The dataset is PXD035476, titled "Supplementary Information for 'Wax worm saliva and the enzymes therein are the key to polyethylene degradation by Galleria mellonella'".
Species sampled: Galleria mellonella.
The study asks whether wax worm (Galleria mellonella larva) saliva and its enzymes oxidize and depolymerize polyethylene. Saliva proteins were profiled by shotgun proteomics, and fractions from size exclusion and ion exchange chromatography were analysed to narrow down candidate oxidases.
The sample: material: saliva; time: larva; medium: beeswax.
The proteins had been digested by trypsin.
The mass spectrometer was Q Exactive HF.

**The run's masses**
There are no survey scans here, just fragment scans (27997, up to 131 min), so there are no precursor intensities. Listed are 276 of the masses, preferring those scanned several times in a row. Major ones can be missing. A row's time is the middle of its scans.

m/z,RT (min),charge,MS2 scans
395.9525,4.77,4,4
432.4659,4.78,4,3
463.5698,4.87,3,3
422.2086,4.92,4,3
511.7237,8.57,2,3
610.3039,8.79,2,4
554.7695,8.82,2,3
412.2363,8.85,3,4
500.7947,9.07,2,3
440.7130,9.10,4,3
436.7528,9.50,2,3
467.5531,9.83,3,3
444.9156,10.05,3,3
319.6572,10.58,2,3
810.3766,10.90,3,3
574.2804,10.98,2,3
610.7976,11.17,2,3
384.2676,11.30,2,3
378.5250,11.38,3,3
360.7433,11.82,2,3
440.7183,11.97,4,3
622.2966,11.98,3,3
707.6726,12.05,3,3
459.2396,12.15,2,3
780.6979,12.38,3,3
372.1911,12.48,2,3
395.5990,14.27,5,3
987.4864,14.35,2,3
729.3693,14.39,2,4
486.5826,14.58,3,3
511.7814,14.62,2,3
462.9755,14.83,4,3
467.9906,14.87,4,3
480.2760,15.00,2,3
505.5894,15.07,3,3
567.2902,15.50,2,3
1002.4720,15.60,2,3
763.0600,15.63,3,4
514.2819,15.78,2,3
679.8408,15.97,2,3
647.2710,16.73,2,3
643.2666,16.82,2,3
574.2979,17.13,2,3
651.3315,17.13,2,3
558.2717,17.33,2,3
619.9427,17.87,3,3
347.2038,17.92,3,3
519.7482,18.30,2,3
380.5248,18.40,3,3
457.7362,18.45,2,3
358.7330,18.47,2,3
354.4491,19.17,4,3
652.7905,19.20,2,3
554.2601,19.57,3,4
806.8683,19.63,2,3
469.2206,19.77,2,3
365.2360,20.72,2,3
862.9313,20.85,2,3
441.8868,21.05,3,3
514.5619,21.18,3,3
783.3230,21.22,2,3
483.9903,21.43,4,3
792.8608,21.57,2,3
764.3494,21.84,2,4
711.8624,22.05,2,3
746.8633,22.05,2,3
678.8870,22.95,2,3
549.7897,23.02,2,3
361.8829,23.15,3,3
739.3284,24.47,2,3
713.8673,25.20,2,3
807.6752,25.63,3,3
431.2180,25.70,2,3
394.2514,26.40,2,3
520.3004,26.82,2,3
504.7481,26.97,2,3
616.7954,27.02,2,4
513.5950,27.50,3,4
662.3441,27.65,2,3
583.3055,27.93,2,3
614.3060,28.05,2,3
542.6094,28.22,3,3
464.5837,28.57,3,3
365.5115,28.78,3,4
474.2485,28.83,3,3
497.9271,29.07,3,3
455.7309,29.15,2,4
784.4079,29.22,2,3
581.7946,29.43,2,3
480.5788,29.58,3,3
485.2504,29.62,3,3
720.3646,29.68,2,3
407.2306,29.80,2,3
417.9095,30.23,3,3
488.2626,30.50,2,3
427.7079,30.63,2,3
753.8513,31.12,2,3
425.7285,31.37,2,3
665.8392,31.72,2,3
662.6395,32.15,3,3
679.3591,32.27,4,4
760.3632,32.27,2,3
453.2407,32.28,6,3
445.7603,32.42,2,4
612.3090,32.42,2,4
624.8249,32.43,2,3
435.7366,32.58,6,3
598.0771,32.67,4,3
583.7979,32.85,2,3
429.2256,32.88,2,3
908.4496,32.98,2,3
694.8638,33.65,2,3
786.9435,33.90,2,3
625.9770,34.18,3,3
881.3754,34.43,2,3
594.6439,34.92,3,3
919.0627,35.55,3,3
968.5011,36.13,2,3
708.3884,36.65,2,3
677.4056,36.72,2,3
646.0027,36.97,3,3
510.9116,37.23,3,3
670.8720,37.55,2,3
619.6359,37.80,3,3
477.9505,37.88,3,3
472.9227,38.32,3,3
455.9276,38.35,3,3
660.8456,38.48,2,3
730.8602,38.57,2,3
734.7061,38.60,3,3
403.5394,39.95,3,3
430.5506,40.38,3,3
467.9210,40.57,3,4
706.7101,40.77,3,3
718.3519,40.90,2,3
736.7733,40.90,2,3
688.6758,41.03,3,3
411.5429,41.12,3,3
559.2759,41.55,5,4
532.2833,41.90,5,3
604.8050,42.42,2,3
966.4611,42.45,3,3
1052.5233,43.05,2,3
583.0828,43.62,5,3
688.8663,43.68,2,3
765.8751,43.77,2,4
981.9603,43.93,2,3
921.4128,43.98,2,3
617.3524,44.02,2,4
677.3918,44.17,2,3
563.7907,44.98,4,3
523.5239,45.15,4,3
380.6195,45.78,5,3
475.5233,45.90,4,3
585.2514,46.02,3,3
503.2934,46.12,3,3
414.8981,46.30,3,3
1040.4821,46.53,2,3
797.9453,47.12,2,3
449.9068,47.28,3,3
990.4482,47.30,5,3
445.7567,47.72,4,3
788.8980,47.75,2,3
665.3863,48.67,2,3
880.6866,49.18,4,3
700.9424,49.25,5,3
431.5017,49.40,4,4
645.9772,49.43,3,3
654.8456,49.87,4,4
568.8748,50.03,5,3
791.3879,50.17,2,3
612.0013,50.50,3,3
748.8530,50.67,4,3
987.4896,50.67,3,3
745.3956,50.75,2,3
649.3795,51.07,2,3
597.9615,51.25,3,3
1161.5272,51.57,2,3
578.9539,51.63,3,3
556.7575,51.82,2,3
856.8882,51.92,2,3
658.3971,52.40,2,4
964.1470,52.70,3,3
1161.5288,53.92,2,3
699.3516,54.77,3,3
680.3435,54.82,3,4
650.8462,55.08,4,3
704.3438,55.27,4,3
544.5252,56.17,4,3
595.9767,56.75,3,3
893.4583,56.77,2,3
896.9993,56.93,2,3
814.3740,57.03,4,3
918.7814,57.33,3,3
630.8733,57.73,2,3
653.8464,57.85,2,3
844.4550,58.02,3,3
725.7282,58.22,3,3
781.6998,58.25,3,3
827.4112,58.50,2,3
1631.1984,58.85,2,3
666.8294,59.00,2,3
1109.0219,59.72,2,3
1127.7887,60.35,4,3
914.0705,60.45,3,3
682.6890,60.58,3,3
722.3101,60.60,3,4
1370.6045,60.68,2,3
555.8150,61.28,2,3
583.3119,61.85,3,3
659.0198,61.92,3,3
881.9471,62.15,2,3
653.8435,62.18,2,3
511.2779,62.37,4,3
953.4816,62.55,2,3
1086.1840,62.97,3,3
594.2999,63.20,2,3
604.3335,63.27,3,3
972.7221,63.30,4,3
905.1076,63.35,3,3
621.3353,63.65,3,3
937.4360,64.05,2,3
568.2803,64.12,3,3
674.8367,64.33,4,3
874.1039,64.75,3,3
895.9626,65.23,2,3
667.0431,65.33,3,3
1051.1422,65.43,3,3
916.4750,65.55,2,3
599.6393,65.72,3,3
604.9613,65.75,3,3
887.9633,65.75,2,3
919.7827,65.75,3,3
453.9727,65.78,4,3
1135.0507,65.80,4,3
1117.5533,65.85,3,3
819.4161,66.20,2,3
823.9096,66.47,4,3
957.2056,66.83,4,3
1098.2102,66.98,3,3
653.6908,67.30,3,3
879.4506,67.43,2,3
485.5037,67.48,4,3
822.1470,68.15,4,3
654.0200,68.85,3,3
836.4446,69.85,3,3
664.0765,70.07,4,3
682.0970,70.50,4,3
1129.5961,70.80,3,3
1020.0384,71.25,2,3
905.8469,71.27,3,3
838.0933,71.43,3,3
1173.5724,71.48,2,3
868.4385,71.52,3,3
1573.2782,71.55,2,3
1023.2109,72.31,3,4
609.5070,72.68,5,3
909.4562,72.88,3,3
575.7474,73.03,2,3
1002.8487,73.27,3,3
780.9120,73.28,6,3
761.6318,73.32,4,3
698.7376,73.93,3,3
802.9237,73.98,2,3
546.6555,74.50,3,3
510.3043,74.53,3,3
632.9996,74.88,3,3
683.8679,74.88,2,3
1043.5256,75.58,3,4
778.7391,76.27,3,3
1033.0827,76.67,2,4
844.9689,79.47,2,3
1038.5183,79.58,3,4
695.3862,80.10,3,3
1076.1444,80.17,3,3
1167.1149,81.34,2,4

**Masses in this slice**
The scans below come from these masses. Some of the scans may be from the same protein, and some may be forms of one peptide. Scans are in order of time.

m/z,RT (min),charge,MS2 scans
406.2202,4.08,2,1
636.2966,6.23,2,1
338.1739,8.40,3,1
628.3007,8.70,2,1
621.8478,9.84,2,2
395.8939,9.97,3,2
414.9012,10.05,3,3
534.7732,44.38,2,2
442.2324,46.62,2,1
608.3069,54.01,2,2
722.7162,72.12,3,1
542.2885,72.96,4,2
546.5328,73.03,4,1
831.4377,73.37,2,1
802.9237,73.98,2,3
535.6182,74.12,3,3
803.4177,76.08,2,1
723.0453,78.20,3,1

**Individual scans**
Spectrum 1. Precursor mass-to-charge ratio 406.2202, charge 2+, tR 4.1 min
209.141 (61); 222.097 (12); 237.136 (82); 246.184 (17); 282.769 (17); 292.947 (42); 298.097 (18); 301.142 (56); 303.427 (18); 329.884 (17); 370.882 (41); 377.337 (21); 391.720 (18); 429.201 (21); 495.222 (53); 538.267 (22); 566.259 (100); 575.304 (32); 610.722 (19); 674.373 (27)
Assignment: HVEEAVK
Reliability: 98%
Runners-up: none
Source protein: Basic juvenile hormone-suppressible protein 1 (LOC113509921, A0A6J1WF64)
Marked peaks: 209.141 a2 | 237.136 b2 | 246.184 y2 | 429.201 int. VEEA | 495.222 b4 | 538.267 a5 | 566.259 b5 | 575.304 y5 | 674.373 y6

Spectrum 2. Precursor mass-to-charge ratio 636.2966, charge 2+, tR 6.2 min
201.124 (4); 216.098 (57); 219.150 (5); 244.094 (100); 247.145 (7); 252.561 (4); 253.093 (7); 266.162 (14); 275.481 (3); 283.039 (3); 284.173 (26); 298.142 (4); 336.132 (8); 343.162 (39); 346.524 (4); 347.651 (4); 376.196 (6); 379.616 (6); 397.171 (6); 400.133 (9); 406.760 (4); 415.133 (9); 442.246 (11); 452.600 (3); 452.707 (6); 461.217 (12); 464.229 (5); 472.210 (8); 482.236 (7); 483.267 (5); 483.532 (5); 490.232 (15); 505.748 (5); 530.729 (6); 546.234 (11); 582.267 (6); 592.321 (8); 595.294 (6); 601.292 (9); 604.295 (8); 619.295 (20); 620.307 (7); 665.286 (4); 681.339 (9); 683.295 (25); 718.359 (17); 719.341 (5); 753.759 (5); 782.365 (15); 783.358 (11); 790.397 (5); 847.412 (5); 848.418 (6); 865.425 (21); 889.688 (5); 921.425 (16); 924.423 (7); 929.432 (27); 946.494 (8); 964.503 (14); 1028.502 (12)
Assignment: [+57.0215]-GEVFVHM[+15.9949]DHK
Reliability: 70%
Runners-up: GE[+57.0215]VFVHM[+15.9949]DHK - 5%
Source protein: Basic juvenile hormone-suppressible protein 1 (LOC113509921, A0A6J1WF64), if the peptide is right
Marked peaks, assuming the first: 216.098 a2 | 219.150 int. VF-CO | 244.094 b2 | 247.145 int. VF | 253.093 int. DH | 266.162 y2-H2O | 284.173 y2 | 343.162 b3 | 400.133 int. HM[+15.9949]D | 482.236 y4-CH4SO | 490.232 b4 | 505.748 y8-H2O++ | 546.234 y4 | 604.295 precursor-CH4SO++ | 619.295 y5-CH4SO | 665.286 y5-H2O | 683.295 y5 | 782.365 y6 | 924.423 b8-CH4SO | 929.432 y7 | 964.503 y8-CH4SO | 1028.502 y8

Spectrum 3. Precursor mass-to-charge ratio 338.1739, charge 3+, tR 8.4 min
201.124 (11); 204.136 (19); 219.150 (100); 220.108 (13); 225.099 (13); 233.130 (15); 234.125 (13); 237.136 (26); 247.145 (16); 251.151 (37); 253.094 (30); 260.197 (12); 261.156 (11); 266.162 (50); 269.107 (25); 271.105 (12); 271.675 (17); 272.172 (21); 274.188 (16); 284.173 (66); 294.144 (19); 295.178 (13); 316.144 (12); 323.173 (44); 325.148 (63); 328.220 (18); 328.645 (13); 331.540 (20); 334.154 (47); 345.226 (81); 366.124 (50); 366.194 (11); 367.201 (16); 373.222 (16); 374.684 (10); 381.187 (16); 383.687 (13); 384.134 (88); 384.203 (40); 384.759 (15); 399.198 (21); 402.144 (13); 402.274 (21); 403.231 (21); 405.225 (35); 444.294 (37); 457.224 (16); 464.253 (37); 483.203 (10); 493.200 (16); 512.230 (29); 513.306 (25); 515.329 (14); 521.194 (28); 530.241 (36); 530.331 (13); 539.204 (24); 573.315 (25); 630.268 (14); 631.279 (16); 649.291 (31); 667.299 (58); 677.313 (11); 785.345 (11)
Assignment: VFVHMDHK
Reliability: 99%
Runners-up: none
Source protein: Basic juvenile hormone-suppressible protein 1 (LOC113509921, A0A6J1WF64)
Marked peaks: 219.150 a2 | 247.145 b2 | 266.162 y2-H2O | 284.173 y2 | 325.148 y5-H2O++ | 334.154 y5++ | 374.684 y6-H2O++ | 381.187 y3-H2O | 383.687 y6++ | 384.134 int. HMD | 384.203 int. FVH | 399.198 y3 | 457.224 y7++ | 483.203 int. VHMD | 512.230 y4-H2O | 521.194 int. HMDH | 530.241 y4 | 649.291 y5-H2O | 667.299 y5

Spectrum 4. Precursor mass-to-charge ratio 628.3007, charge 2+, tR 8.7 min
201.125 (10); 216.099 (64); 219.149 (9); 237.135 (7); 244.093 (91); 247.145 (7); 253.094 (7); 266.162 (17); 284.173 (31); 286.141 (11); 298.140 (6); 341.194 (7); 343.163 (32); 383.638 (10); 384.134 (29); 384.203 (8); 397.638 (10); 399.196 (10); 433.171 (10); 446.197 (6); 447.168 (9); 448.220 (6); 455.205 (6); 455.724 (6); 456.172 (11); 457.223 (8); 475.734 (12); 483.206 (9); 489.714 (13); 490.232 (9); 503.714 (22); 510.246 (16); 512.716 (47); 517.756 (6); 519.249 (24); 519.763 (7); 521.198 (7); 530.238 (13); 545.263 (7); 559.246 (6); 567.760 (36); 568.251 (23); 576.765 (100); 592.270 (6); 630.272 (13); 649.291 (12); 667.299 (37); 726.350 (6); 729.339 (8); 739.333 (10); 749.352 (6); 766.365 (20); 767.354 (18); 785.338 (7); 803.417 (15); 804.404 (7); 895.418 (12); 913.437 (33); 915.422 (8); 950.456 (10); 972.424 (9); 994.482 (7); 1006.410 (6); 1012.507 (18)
Assignment: [+57.0215]-GEVFVHMDHK
Reliability: 50%
Runners-up: GE[+57.0215]VFVHMDHK - 25%
Source protein: Basic juvenile hormone-suppressible protein 1 (LOC113509921, A0A6J1WF64), if the peptide is right
Marked peaks, assuming the first: 216.099 a2 | 219.149 int. VF-CO | 237.135 int. VH | 244.093 b2 | 247.145 int. VF | 253.094 int. DH | 266.162 y2-H2O | 284.173 y2 | 343.163 b3 | 384.134 int. HMD | 384.203 int. FVH | 399.196 y3 | 448.220 y7-H2O++ | 457.223 y7++ | 483.206 int. VHMD | 490.232 b4 | 530.238 y4 | 649.291 y5-H2O | 667.299 y5 | 726.350 b6 | 766.365 y6 | 895.418 y7-H2O | 913.437 y7 | 972.424 b8 | 994.482 y8-H2O | 1012.507 y8

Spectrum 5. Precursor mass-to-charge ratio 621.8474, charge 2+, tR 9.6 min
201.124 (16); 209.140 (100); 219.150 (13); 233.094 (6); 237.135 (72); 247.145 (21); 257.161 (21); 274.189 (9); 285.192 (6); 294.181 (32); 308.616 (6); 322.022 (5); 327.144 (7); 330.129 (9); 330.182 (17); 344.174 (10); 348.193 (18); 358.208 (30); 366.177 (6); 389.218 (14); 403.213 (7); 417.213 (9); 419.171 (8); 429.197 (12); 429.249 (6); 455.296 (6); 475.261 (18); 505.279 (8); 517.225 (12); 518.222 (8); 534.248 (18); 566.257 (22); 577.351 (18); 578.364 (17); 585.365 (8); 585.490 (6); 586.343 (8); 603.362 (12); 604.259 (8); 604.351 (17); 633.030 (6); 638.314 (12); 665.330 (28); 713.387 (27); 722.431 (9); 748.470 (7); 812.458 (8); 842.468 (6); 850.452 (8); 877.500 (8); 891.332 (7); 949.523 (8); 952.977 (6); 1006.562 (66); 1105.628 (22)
Against scan 1, this peptide measures about 431.25 Da heavier. Recurring here: that scan's b2 and b5. Shifted by that mass: that scan's y5 to 1006.562 (y8 here), y6 to 1105.628 (y9 here).
Assignment: HVEEAVK[+57.0215]VFK
Reliability: 90%
Runners-up: none
Source protein: Basic juvenile hormone-suppressible protein 1 (LOC113509921, A0A6J1WF64)
Marked peaks: 209.140 a2 | 219.150 int. VF-CO | 237.135 b2 | 247.145 int. VF | 285.192 int. VK[+57.0215] | 294.181 y2 | 330.129 int. EEA | 366.177 b3 | 417.213 b7-NH3++ | 429.197 int. VEEA | 455.296 int. AVK[+57.0215]V | 475.261 b8++ | 566.257 b5 | 578.364 y4 | 665.330 b6 | 748.470 y6 | 850.452 b7 | 877.500 y7 | 949.523 b8 | 1006.562 y8 | 1105.628 y9

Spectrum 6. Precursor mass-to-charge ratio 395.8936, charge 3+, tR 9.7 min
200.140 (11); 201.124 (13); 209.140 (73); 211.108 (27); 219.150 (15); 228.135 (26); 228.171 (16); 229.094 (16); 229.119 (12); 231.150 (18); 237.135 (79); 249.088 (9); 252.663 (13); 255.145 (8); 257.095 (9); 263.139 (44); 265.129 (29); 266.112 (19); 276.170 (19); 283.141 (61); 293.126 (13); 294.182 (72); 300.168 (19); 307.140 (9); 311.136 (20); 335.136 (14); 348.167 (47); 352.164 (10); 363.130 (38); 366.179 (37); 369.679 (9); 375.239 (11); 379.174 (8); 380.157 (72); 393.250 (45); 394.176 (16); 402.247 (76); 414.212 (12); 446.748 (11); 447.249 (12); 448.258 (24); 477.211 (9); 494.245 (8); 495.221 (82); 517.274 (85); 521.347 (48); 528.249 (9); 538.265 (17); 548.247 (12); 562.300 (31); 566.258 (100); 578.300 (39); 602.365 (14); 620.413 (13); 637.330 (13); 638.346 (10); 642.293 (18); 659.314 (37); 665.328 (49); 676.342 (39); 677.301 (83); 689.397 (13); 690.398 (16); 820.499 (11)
Relative to scan 5, this peptide measures about 57.02 Da lighter. Shared peaks include scan 5's b2, b3, b5, b6 and y2. Shifted by that mass, divided by the ion's charge: scan 5's b8++ to 446.748, y4 to 521.347.
Assignment: HVEEAVKVFK
Reliability: 99%
Runners-up: none
Source protein: Basic juvenile hormone-suppressible protein 1 (LOC113509921, A0A6J1WF64)
Marked peaks: 209.140 a2 | 237.135 b2 | 252.663 y4-NH3++ | 276.170 y2-H2O | 294.182 y2 | 348.167 b3-H2O | 366.179 b3 | 375.239 y3-H2O | 393.250 y3 | 446.748 b8++ | 477.211 b4-H2O | 495.221 b4 | 521.347 y4 | 538.265 a5 | 548.247 b5-H2O | 566.258 b5 | 620.413 y5 | 637.330 a6 | 665.328 b6 | 820.499 y7

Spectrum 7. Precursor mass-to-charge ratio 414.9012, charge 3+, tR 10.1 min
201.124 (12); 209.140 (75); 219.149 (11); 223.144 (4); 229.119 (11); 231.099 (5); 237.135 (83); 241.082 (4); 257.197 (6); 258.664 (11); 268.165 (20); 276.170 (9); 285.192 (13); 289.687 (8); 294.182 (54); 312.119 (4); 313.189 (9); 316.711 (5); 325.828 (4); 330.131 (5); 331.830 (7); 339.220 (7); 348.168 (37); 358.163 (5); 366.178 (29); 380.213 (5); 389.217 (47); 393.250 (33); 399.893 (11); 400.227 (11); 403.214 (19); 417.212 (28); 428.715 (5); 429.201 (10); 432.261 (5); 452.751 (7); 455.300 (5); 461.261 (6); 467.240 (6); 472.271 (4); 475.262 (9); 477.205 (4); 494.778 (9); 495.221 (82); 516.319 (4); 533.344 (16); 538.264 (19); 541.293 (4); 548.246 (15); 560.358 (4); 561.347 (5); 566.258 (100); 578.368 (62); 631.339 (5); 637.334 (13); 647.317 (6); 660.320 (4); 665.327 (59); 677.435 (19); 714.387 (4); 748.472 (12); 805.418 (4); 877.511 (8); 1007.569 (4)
Same neutral mass as scan 5, at another charge and at about the same time. Shared peaks include that scan's b3, b5, b6, b8++, y2, y4, y6 and y7.
Assignment: HVEEAVK[+57.0215]VFK
Reliability: 90%
Runners-up: none
Source protein: Basic juvenile hormone-suppressible protein 1 (LOC113509921, A0A6J1WF64)
Marked peaks: 201.124 int. VE-CO | 209.140 a2 | 229.119 int. VE | 237.135 b2 | 257.197 int. VK[+57.0215]-CO | 276.170 y2-H2O | 285.192 int. VK[+57.0215] | 289.687 y4++ | 294.182 y2 | 312.119 int. EEA-H2O | 330.131 int. EEA | 339.220 y5++ | 348.168 b3-H2O | 358.163 int. VEE | 366.178 b3 | 393.250 y3 | 417.212 b7-NH3++ | 429.201 int. VEEA | 432.261 int. K[+57.0215]VF | 455.300 int. AVK[+57.0215]V | 475.262 b8++ | 494.778 y8-H2O++ | 495.221 b4 | 538.264 a5 | 548.246 b5-H2O | 560.358 y4-H2O | 566.258 b5 | 578.368 y4 | 637.334 a6 | 647.317 b6-H2O | 665.327 b6 | 677.435 y5 | 748.472 y6 | 877.511 y7

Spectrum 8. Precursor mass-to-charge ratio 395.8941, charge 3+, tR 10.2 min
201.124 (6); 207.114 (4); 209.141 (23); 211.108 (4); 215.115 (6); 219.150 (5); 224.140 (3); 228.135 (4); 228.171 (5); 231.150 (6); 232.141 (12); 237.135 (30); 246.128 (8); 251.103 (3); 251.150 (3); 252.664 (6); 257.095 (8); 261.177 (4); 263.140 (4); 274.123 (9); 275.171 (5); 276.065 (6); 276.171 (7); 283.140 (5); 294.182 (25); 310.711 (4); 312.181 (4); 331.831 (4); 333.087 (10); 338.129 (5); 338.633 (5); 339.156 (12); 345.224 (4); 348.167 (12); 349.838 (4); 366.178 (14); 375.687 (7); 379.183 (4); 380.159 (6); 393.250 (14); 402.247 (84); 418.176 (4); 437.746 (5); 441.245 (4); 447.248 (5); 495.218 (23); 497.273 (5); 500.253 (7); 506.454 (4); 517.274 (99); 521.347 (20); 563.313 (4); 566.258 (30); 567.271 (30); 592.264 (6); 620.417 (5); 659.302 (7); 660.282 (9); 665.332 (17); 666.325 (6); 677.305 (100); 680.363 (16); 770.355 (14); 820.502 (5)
The same precursor as scan 6. The peaks in common include that scan's b4, b5, b6, y2, y3, y4, y5 and y7.
Assignment: HVEEAVKVFK
Reliability: 99%
Runners-up: none
Source protein: Basic juvenile hormone-suppressible protein 1 (LOC113509921, A0A6J1WF64)
Marked peaks: 209.141 a2 | 237.135 b2 | 252.664 y4-NH3++ | 261.177 y4++ | 276.171 y2-H2O | 294.182 y2 | 310.711 y5++ | 348.167 b3-H2O | 366.178 b3 | 393.250 y3 | 437.746 b8-H2O++ | 495.218 b4 | 521.347 y4 | 566.258 b5 | 620.417 y5 | 665.332 b6 | 820.502 y7

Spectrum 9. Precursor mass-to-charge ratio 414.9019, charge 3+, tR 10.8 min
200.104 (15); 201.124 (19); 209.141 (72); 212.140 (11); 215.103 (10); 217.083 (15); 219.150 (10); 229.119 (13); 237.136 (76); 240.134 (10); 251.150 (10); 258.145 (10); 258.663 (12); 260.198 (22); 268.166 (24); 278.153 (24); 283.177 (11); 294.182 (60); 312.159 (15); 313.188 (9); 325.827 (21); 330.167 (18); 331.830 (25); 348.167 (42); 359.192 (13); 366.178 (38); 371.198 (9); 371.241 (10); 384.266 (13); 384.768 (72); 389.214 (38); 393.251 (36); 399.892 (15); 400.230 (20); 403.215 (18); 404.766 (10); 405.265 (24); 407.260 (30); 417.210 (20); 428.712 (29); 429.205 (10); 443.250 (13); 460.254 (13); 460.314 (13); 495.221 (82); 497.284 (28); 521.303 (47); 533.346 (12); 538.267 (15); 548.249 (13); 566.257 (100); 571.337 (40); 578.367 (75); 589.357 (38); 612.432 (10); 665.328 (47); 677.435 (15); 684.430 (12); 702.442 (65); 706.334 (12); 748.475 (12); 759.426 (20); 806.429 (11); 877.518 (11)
Same precursor as scan 7. The peaks in common include that scan's b5, b6, y2, y3, y4, y5, y6 and y7.
Assignment: HVEEAVK[+57.0215]VFK
Reliability: 90%
Runners-up: none
Source protein: Basic juvenile hormone-suppressible protein 1 (LOC113509921, A0A6J1WF64)
Marked peaks: 201.124 int. VE-CO | 209.141 a2 | 229.119 int. VE | 237.136 b2 | 294.182 y2 | 348.167 b3-H2O | 366.178 b3 | 393.251 y3 | 417.210 b7-NH3++ | 495.221 b4 | 538.267 a5 | 548.249 b5-H2O | 566.257 b5 | 578.367 y4 | 665.328 b6 | 677.435 y5 | 748.475 y6 | 877.518 y7

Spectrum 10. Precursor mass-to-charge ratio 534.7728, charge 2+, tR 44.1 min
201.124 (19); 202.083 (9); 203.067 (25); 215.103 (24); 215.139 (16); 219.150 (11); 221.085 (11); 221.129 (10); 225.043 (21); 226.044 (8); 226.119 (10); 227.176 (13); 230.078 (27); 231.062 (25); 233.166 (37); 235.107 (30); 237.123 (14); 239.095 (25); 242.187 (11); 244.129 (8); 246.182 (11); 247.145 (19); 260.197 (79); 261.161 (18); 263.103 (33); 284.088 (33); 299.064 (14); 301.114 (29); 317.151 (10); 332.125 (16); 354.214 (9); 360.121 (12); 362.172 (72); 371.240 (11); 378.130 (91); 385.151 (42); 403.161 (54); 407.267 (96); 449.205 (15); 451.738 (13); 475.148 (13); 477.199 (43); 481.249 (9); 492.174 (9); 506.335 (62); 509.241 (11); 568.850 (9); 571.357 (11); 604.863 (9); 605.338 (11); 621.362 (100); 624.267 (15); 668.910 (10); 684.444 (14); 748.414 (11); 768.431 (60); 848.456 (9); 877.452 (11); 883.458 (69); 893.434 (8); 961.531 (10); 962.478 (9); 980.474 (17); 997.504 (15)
Assignment: ANDFDVFLK
Reliability: 99%
Runners-up: none
Source protein: Basic juvenile hormone-suppressible protein 1 (LOC113509921, A0A6J1WF64)
Marked peaks: 242.187 y2-H2O | 260.197 y2 | 284.088 b3-NH3 | 301.114 b3 | 362.172 int. FDV | 378.130 int. DFD | 407.267 y3 | 477.199 int. DFDV | 492.174 int. NDFD | 506.335 y4 | 509.241 int. FDVF | 621.362 y5 | 768.431 y6 | 883.458 y7 | 980.474 y8-NH3 | 997.504 y8

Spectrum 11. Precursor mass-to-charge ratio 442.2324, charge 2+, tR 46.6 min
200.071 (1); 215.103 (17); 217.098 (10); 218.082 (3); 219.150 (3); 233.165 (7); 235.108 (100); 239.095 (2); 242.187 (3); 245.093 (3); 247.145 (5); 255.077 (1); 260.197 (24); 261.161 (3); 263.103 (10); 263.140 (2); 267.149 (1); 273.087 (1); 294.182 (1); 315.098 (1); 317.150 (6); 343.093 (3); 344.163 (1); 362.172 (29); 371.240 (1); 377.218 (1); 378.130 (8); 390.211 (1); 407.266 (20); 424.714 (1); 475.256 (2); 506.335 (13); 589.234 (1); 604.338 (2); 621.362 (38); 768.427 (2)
Compared with scan 10, the neutral mass is about 185.08 Da lighter. Shared peaks include scan 10's y2, y3, y4, y5 and y6.
Assignment: DFDVFLK
Reliability: 99%
Runners-up: none
Source protein: Basic juvenile hormone-suppressible protein 1 (LOC113509921, A0A6J1WF64)
Marked peaks: 215.103 int. DV | 219.150 int. VF-CO | 233.165 int. FL-CO | 235.108 a2 | 242.187 y2-H2O | 245.093 b2-H2O | 247.145 int. VF | 260.197 y2 | 261.161 int. FL | 263.103 b2 | 362.172 int. FDV | 378.130 b3 | 407.266 y3 | 475.256 int. DVFL | 506.335 y4 | 604.338 y5-NH3 | 621.362 y5 | 768.427 y6

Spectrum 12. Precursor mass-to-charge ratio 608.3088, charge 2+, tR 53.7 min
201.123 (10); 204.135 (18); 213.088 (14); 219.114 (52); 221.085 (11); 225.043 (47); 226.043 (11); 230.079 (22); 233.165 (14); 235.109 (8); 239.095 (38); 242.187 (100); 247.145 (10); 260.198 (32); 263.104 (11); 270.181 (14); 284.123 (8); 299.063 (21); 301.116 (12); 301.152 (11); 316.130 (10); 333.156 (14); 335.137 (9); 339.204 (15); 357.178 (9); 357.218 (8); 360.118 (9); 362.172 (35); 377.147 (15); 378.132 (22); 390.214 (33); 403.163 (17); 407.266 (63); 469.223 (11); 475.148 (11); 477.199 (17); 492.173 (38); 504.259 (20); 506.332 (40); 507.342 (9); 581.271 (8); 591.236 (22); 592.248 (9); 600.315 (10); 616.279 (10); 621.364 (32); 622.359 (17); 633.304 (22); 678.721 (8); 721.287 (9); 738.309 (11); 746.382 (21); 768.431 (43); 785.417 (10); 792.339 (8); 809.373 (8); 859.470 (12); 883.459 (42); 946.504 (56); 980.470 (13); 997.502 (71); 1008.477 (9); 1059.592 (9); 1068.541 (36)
Relative to scan 10, the neutral mass is about 147.07 Da heavier. The peaks in common include scan 10's y2, y3, y4, y5, y6, y7 and y8.
Assignment: FANDFDVFLK
Reliability: 99%
Runners-up: none
Source protein: Basic juvenile hormone-suppressible protein 1 (LOC113509921, A0A6J1WF64)
Marked peaks: 219.114 b2 | 242.187 y2-H2O | 260.198 y2 | 301.116 int. AND | 316.130 b3-NH3 | 333.156 b3 | 362.172 int. FDV | 377.147 int. NDF | 378.132 int. DFD | 407.266 y3 | 477.199 int. DFDV | 492.173 int. NDFD | 506.332 y4 | 621.364 y5 | 768.431 y6 | 883.459 y7 | 980.470 y8-NH3 | 997.502 y8 | 1068.541 y9

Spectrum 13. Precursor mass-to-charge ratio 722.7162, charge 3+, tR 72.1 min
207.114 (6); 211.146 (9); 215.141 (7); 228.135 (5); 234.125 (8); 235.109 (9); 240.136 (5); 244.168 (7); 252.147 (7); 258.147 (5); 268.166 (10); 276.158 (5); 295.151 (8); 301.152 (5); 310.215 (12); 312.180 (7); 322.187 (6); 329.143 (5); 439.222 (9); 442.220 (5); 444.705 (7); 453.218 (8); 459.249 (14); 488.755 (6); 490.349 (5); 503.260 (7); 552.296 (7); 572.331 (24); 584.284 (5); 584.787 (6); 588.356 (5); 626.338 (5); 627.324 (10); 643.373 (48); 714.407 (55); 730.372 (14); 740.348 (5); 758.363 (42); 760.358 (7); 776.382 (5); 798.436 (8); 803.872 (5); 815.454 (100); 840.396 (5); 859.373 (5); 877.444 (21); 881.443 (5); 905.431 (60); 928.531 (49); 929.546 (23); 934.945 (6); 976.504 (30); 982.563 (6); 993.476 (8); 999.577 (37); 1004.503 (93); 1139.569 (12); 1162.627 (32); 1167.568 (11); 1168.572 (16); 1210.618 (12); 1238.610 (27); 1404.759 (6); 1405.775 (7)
Assignment: ERINGGMFVYALTAAIFHR
Reliability: 99%
Runners-up: none
Source protein: Basic juvenile hormone-suppressible protein 1 (LOC113509921, A0A6J1WF64)
Marked peaks: 207.114 int. YA-CO | 215.141 int. LT | 228.135 int. IN | 235.109 int. YA | 295.151 y2-NH3 | 312.180 y2 | 322.187 y5++ | 442.220 y3-NH3 | 444.705 b8-NH3++ | 453.218 b8++ | 459.249 y3 | 552.296 b5-H2O | 572.331 y4 | 584.284 b10++ | 584.787 b10++ isotope | 626.338 y5-NH3 | 627.324 b6 | 643.373 y5 | 714.407 y6 | 730.372 a7 | 740.348 b7-H2O | 758.363 b7 | 798.436 y7-NH3 | 815.454 y7 | 905.431 b8 | 928.531 y8 | 976.504 a9 | 982.563 y9-NH3 | 999.577 y9 | 1004.503 b9 | 1139.569 a10 | 1162.627 y10 | 1167.568 b10 | 1168.572 b10 isotope | 1238.610 b11

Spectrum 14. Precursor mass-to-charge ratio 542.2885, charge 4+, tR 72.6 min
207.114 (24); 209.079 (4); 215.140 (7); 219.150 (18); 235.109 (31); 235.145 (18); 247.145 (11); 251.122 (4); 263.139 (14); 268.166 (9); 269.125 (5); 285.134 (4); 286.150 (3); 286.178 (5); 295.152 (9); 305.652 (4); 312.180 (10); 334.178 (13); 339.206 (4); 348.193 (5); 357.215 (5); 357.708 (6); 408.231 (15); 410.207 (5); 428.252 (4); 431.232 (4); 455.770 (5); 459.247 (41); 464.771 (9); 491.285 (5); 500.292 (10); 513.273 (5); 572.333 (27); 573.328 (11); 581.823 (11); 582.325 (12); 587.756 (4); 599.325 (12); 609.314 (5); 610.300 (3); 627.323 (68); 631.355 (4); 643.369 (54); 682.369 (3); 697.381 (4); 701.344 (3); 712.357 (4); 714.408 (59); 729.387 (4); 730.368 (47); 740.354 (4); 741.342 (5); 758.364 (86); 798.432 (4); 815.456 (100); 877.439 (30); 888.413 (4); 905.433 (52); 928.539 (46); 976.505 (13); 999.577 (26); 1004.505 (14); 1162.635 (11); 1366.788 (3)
The same neutral mass as scan 13, at another charge and at about the same time. The peaks in common include that scan's y3, y4, y5, y6, y7, y8, y9 and y10.
Assignment: ERINGGMFVYALTAAIFHR
Reliability: 99%
Runners-up: none
Source protein: Basic juvenile hormone-suppressible protein 1 (LOC113509921, A0A6J1WF64)
Marked peaks: 207.114 int. YA-CO | 215.140 int. LT | 219.150 int. FV-CO | 235.109 int. YA | 235.145 int. VY-CO | 247.145 int. FV | 263.139 int. VY | 268.166 int. ALT-H2O | 269.125 b2-NH3 | 285.134 int. FH | 286.150 b2 | 286.178 int. ALT | 295.152 y2-NH3 | 305.652 b6-NH3++ | 312.180 y2 | 334.178 int. VYA | 348.193 int. YAL | 357.215 int. ALTA | 357.708 y6++ | 408.231 y7++ | 410.207 int. FVY | 455.770 y8-H2O++ | 459.247 y3 | 464.771 y8++ | 491.285 y9-H2O++ | 500.292 y9++ | 572.333 y4 | 581.823 y10++ | 582.325 y10++ isotope | 599.325 a6 | 609.314 b6-H2O | 610.300 b6-NH3 | 627.323 b6 | 631.355 y11++ | 643.369 y5 | 697.381 y6-NH3 | 714.408 y6 | 730.368 a7 | 740.354 b7-H2O | 741.342 b7-NH3 | 758.364 b7 | 798.432 y7-NH3 | 815.456 y7 | 877.439 a8 | 888.413 b8-NH3 | 905.433 b8 | 928.539 y8 | 976.505 a9 | 999.577 y9 | 1004.505 b9 | 1162.635 y10

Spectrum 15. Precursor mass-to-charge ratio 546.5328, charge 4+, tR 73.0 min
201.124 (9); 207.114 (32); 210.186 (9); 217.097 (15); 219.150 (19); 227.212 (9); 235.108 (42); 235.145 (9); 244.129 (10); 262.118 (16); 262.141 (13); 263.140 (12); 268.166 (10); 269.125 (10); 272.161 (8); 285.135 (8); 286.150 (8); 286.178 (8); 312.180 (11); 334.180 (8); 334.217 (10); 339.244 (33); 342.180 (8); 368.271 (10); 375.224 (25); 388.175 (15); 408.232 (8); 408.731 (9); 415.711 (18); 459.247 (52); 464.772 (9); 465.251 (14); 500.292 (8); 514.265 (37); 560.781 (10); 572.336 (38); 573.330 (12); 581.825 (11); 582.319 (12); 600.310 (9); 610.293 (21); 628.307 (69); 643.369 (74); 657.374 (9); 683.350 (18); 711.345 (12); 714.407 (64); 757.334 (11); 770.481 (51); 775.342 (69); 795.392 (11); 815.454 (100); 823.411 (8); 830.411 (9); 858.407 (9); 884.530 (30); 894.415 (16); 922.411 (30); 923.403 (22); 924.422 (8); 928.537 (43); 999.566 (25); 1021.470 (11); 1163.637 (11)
Compared with scan 13, the neutral mass is about 16.98 Da heavier. Shared peaks include scan 13's y2, y3, y4, y5, y6, y7, y8 and y9. Moved by the same mass: scan 13's b7 to 775.342, b8 to 922.411, b9 to 1021.470.
Assignment: ERIN[+0.9840]GGM[+15.9949]FVYALTAAIFHR
Reliability: 98%
Runners-up: none
Source protein: Basic juvenile hormone-suppressible protein 1 (LOC113509921, A0A6J1WF64)
Marked peaks: 207.114 int. YA-CO | 235.108 int. YA | 235.145 int. VY-CO | 244.129 int. TAA | 263.140 int. VY | 268.166 int. ALT-H2O | 269.125 b2-NH3 | 285.135 int. FH | 286.150 b2 | 286.178 int. ALT | 312.180 y2 | 388.175 b7++ | 408.232 y7++ | 459.247 y3 | 464.772 y8++ | 500.292 y9++ | 514.265 b4 | 572.336 y4 | 581.825 y10++ | 600.310 a6 | 610.293 b6-H2O | 628.307 b6 | 643.369 y5 | 711.345 b7-CH4SO | 714.407 y6 | 757.334 b7-H2O | 775.342 b7 | 815.454 y7 | 858.407 b8-CH4SO | 894.415 a8 | 922.411 b8 | 928.537 y8 | 999.566 y9 | 1021.470 b9

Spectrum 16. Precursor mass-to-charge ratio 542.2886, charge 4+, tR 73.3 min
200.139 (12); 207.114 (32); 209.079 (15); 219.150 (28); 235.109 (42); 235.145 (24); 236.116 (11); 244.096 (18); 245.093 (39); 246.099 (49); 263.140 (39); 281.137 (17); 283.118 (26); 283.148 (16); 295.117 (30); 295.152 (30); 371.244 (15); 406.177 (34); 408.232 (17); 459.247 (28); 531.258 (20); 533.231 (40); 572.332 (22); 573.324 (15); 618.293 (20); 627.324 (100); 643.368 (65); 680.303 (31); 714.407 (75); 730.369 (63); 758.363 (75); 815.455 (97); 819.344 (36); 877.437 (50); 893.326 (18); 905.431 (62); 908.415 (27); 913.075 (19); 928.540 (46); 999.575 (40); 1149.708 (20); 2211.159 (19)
Same precursor as scan 14. The peaks in common include scan 14's y3, y4, y5, y6, y7, y7++, y8 and y9.
Assignment: ERINGGMFVYALTAAIFHR
Reliability: 99%
Runners-up: none
Source protein: Basic juvenile hormone-suppressible protein 1 (LOC113509921, A0A6J1WF64)
Marked peaks: 207.114 int. YA-CO | 235.109 int. YA | 235.145 int. VY-CO | 263.140 int. VY | 295.152 y2-NH3 | 371.244 a3 | 408.232 y7++ | 459.247 y3 | 572.332 y4 | 627.324 b6 | 643.368 y5 | 714.407 y6 | 730.369 a7 | 758.363 b7 | 815.455 y7 | 877.437 a8 | 905.431 b8 | 928.540 y8 | 999.575 y9

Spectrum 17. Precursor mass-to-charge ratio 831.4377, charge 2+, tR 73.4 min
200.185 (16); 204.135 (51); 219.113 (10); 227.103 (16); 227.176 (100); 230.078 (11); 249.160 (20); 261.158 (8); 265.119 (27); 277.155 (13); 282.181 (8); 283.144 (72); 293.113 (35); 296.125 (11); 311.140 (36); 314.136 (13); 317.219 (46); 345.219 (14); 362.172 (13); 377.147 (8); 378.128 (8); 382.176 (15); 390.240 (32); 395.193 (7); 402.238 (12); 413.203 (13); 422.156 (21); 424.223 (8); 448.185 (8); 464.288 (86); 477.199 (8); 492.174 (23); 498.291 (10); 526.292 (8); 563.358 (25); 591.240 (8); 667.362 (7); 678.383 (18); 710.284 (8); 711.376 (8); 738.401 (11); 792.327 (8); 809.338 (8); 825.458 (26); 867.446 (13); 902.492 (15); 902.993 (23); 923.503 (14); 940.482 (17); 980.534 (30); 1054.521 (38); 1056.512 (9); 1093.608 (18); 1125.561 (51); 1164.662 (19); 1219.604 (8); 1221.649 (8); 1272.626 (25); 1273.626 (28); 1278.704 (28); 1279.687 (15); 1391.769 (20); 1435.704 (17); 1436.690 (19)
Assignment: none found

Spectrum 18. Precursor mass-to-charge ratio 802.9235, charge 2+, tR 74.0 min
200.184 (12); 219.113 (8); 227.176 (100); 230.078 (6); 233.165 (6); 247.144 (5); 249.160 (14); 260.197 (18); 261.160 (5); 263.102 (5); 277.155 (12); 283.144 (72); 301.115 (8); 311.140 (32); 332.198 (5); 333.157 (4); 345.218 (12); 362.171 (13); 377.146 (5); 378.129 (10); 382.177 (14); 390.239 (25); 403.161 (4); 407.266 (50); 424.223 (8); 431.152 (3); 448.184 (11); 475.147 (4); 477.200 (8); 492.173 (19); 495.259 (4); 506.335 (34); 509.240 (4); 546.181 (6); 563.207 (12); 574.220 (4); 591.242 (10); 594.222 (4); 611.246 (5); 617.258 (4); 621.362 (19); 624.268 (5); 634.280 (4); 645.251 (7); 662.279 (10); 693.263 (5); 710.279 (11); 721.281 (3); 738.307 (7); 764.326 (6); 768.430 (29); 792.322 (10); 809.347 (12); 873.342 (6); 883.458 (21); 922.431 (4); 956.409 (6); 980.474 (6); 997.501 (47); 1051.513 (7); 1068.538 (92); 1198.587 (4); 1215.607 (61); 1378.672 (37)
Compared with scan 12, the neutral mass is about 389.23 Da heavier. Shared peaks include scan 12's y2, y3, y4, y5, y6, y7, y8 and y9.
Assignment: LLYFANDFDVFLK
Reliability: 99%
Runners-up: none
Source protein: Basic juvenile hormone-suppressible protein 1 (LOC113509921, A0A6J1WF64)
Marked peaks: 219.113 int. FA | 227.176 b2 | 230.078 int. ND | 233.165 int. FL-CO | 247.144 int. VF | 249.160 int. LY-CO | 260.197 y2 | 261.160 int. FL | 263.102 int. DF | 277.155 int. LY | 283.144 int. YF-CO | 301.115 int. AND | 311.140 int. YF | 333.157 int. FAN | 362.171 int. FDV | 377.146 int. NDF | 378.129 int. DFD | 382.177 int. YFA | 390.239 b3 | 407.266 y3 | 424.223 int. LYF | 448.184 int. FAND | 477.200 int. DFDV | 492.173 int. NDFD | 495.259 int. LYFA | 506.335 y4 | 509.240 int. FDVF | 621.362 y5 | 768.430 y6 | 883.458 y7 | 980.474 y8-NH3 | 997.501 y8 | 1051.513 y9-NH3 | 1068.538 y9 | 1198.587 b10 | 1215.607 y10 | 1378.672 y11

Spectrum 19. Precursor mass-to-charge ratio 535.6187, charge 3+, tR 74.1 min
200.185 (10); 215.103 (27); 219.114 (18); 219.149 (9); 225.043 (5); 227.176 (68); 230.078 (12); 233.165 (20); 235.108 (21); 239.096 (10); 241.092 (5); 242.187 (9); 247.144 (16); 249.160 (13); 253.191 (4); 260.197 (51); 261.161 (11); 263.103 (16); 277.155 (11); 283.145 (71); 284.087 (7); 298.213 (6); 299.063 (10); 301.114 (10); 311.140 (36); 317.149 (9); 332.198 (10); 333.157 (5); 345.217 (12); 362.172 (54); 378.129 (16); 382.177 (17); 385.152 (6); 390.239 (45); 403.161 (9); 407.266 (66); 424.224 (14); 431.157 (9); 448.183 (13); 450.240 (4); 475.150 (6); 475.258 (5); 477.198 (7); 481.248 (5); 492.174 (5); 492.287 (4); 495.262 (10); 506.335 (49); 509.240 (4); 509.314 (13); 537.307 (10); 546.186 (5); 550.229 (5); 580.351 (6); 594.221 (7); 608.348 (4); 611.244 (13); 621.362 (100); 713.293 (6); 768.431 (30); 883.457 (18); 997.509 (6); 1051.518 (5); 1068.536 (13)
The same neutral mass as scan 18, in a different charge state and at about the same time. Recurring here: that scan's y2, y3, y4, y5, y6, y7, y8 and y9.
Assignment: LLYFANDFDVFLK
Reliability: 99%
Runners-up: none
Source protein: Basic juvenile hormone-suppressible protein 1 (LOC113509921, A0A6J1WF64)
Marked peaks: 215.103 int. DV | 219.114 int. FA | 219.149 int. VF-CO | 227.176 b2 | 230.078 int. ND | 233.165 int. FL-CO | 235.108 int. DF-CO | 242.187 y2-H2O | 247.144 int. VF | 249.160 int. LY-CO | 260.197 y2 | 261.161 int. FL | 263.103 int. DF | 277.155 int. LY | 283.145 int. YF-CO | 301.114 int. AND | 311.140 int. YF | 333.157 int. FAN | 362.172 int. FDV | 378.129 int. DFD | 382.177 int. YFA | 390.239 b3 | 407.266 y3 | 424.224 int. LYF | 448.183 int. FAND | 475.258 int. DVFL | 477.198 int. DFDV | 492.174 int. NDFD | 495.262 int. LYFA | 506.335 y4 | 509.240 int. FDVF | 509.314 a4 | 537.307 b4 | 580.351 a5 | 608.348 b5 | 621.362 y5 | 768.431 y6 | 883.457 y7 | 997.509 y8 | 1051.518 y9-NH3 | 1068.536 y9

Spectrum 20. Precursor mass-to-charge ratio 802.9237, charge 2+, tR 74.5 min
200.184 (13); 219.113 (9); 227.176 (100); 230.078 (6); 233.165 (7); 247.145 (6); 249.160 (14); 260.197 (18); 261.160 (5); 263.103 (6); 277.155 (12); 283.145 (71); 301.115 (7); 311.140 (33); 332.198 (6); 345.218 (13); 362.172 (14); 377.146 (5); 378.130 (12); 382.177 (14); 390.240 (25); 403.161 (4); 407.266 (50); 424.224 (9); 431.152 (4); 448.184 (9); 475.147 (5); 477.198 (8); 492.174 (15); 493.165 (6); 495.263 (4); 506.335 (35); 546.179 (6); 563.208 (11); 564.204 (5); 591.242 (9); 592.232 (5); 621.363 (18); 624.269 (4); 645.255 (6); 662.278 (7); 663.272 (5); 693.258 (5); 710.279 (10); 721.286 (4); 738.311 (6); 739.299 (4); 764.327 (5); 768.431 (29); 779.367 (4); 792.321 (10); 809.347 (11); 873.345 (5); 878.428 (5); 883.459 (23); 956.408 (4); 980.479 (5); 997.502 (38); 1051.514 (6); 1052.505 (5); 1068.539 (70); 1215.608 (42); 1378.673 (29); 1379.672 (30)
The same precursor as scan 18. Recurring here: scan 18's y4, y5, y6, y7, y8, y9, y10 and y11.
Assignment: LLYFANDFDVFLK
Reliability: 99%
Runners-up: none
Source protein: Basic juvenile hormone-suppressible protein 1 (LOC113509921, A0A6J1WF64)
Marked peaks: 219.113 int. FA | 227.176 b2 | 230.078 int. ND | 233.165 int. FL-CO | 247.145 int. VF | 249.160 int. LY-CO | 260.197 y2 | 261.160 int. FL | 263.103 int. DF | 277.155 int. LY | 283.145 int. YF-CO | 301.115 int. AND | 311.140 int. YF | 362.172 int. FDV | 377.146 int. NDF | 378.130 int. DFD | 382.177 int. YFA | 390.240 b3 | 407.266 y3 | 424.224 int. LYF | 448.184 int. FAND | 477.198 int. DFDV | 492.174 int. NDFD | 495.263 int. LYFA | 506.335 y4 | 621.363 y5 | 768.431 y6 | 883.459 y7 | 980.479 y8-NH3 | 997.502 y8 | 1051.514 y9-NH3 | 1068.539 y9 | 1215.608 y10 | 1378.673 y11 | 1379.672 y11 isotope

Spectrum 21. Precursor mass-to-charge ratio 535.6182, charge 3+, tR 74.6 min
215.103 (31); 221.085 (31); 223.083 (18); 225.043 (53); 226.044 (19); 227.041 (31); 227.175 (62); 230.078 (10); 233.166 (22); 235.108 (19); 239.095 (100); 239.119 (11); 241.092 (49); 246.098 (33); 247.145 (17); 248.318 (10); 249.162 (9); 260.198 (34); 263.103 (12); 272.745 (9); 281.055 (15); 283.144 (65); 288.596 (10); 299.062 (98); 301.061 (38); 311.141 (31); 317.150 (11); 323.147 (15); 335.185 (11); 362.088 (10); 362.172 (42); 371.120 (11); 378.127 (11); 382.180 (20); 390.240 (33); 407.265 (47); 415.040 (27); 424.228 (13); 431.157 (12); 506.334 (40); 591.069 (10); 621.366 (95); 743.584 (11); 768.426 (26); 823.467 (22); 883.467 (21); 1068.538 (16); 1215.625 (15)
The same neutral mass as scan 20, in a different charge state and at about the same time. Shared peaks include that scan's y2, y3, y4, y5, y6, y7, y9 and y10.
Assignment: LLYFANDFDVFLK
Reliability: 99%
Runners-up: none
Source protein: Basic juvenile hormone-suppressible protein 1 (LOC113509921, A0A6J1WF64)
Marked peaks: 227.175 b2 | 260.198 y2 | 362.172 int. FDV | 382.180 int. YFA | 390.240 b3 | 407.265 y3 | 506.334 y4 | 621.366 y5 | 768.426 y6 | 883.467 y7 | 1068.538 y9 | 1215.625 y10

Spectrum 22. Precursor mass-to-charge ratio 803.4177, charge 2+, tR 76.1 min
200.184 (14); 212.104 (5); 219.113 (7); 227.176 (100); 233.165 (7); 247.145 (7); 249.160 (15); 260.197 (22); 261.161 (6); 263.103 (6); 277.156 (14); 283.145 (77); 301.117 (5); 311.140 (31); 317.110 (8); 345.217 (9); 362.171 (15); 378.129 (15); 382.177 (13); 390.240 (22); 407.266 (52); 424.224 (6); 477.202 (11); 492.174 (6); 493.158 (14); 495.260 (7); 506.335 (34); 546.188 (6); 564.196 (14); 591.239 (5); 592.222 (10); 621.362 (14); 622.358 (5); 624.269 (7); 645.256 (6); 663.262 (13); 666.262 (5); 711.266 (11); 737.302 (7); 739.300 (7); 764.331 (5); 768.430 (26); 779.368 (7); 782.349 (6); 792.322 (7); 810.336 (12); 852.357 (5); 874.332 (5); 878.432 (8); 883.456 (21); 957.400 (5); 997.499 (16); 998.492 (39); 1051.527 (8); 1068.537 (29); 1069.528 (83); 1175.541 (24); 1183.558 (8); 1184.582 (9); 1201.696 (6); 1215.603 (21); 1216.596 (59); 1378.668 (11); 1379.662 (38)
Against scan 19, this peptide measures about 0.99 Da heavier. The peaks in common include scan 19's b2, b3, y2, y3, y4, y5, y6 and y7. Moved by the same mass: that scan's y8 to 998.492, y9 to 1069.528.
Assignment: LLYFAN[+0.9840]DFDVFLK
Reliability: 95%
Runners-up: none
Source protein: Basic juvenile hormone-suppressible protein 1 (LOC113509921, A0A6J1WF64)
Marked peaks: 219.113 int. FA | 227.176 b2 | 233.165 int. FL-CO | 247.145 int. VF | 249.160 int. LY-CO | 260.197 y2 | 261.161 int. FL | 263.103 int. DF | 277.156 int. LY | 283.145 int. YF-CO | 311.140 int. YF | 362.171 int. FDV | 378.129 int. N[+0.9840]DF | 382.177 int. YFA | 390.240 b3 | 407.266 y3 | 424.224 int. LYF | 477.202 int. DFDV | 493.158 int. N[+0.9840]DFD | 495.260 int. LYFA | 506.335 y4 | 621.362 y5 | 768.430 y6 | 883.456 y7 | 998.492 y8 | 1069.528 y9 | 1216.596 y10 | 1379.662 y11

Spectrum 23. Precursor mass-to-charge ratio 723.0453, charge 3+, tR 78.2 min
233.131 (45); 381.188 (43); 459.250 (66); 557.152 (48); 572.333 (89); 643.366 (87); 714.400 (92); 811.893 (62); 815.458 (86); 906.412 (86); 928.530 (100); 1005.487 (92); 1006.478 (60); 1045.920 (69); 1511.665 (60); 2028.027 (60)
Compared with scan 13, this peptide measures about 0.99 Da heavier. The peaks in common include scan 13's y3, y4, y5, y6, y7 and y8. Shifted by that mass: that scan's b8 to 906.412, b9 to 1005.487.
Assignment: ERIN[+0.9840]GGMFVYALTAAIFHR
Reliability: 90%
Runners-up: none
Source protein: Basic juvenile hormone-suppressible protein 1 (LOC113509921, A0A6J1WF64)
Marked peaks: 459.250 y3 | 572.333 y4 | 643.366 y5 | 714.400 y6 | 815.458 y7 | 906.412 b8 | 928.530 y8 | 1005.487 b9

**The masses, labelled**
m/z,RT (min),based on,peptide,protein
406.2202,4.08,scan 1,HVEEAVK,Basic juvenile hormone-suppressible protein 1 (A0A6J1WF64)
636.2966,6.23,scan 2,[+57.0215]-GEVFVHM[+15.9949]DHK (uncertain),"Basic juvenile hormone-suppressible protein 1 (A0A6J1WF64), if the peptide is right"
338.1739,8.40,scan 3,VFVHMDHK,Basic juvenile hormone-suppressible protein 1 (A0A6J1WF64)
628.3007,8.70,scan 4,[+57.0215]-GEVFVHMDHK (only a guess),"Basic juvenile hormone-suppressible protein 1 (A0A6J1WF64), if the peptide is right"
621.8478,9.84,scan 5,HVEEAVK[+57.0215]VFK,Basic juvenile hormone-suppressible protein 1 (A0A6J1WF64)
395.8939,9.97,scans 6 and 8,HVEEAVKVFK,Basic juvenile hormone-suppressible protein 1 (A0A6J1WF64)
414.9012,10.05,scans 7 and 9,HVEEAVK[+57.0215]VFK,Basic juvenile hormone-suppressible protein 1 (A0A6J1WF64)
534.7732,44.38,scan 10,ANDFDVFLK,Basic juvenile hormone-suppressible protein 1 (A0A6J1WF64)
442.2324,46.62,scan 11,DFDVFLK,Basic juvenile hormone-suppressible protein 1 (A0A6J1WF64)
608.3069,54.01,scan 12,FANDFDVFLK,Basic juvenile hormone-suppressible protein 1 (A0A6J1WF64)
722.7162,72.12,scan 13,ERINGGMFVYALTAAIFHR,Basic juvenile hormone-suppressible protein 1 (A0A6J1WF64)
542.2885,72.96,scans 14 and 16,ERINGGMFVYALTAAIFHR,Basic juvenile hormone-suppressible protein 1 (A0A6J1WF64)
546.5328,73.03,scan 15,ERIN[+0.9840]GGM[+15.9949]FVYALTAAIFHR,Basic juvenile hormone-suppressible protein 1 (A0A6J1WF64)
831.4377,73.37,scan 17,unassigned,-
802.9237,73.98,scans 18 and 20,LLYFANDFDVFLK,Basic juvenile hormone-suppressible protein 1 (A0A6J1WF64)
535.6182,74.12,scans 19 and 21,LLYFANDFDVFLK,Basic juvenile hormone-suppressible protein 1 (A0A6J1WF64)
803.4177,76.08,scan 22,LLYFAN[+0.9840]DFDVFLK,Basic juvenile hormone-suppressible protein 1 (A0A6J1WF64)
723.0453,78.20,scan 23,ERIN[+0.9840]GGMFVYALTAAIFHR,Basic juvenile hormone-suppressible protein 1 (A0A6J1WF64)

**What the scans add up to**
- Scans 1, 3, 5, 6, 7, 8, 9, 10, 11, 12, 13, 14, 15, 16, 18, 19, 20, 21, 22 and 23: 8 peptides of Basic juvenile hormone-suppressible protein 1 (LOC113509921, A0A6J1WF64). These scans cover residues 103-133 and 140-158 of its 752 residues. Scans 2 and 4 may belong here too.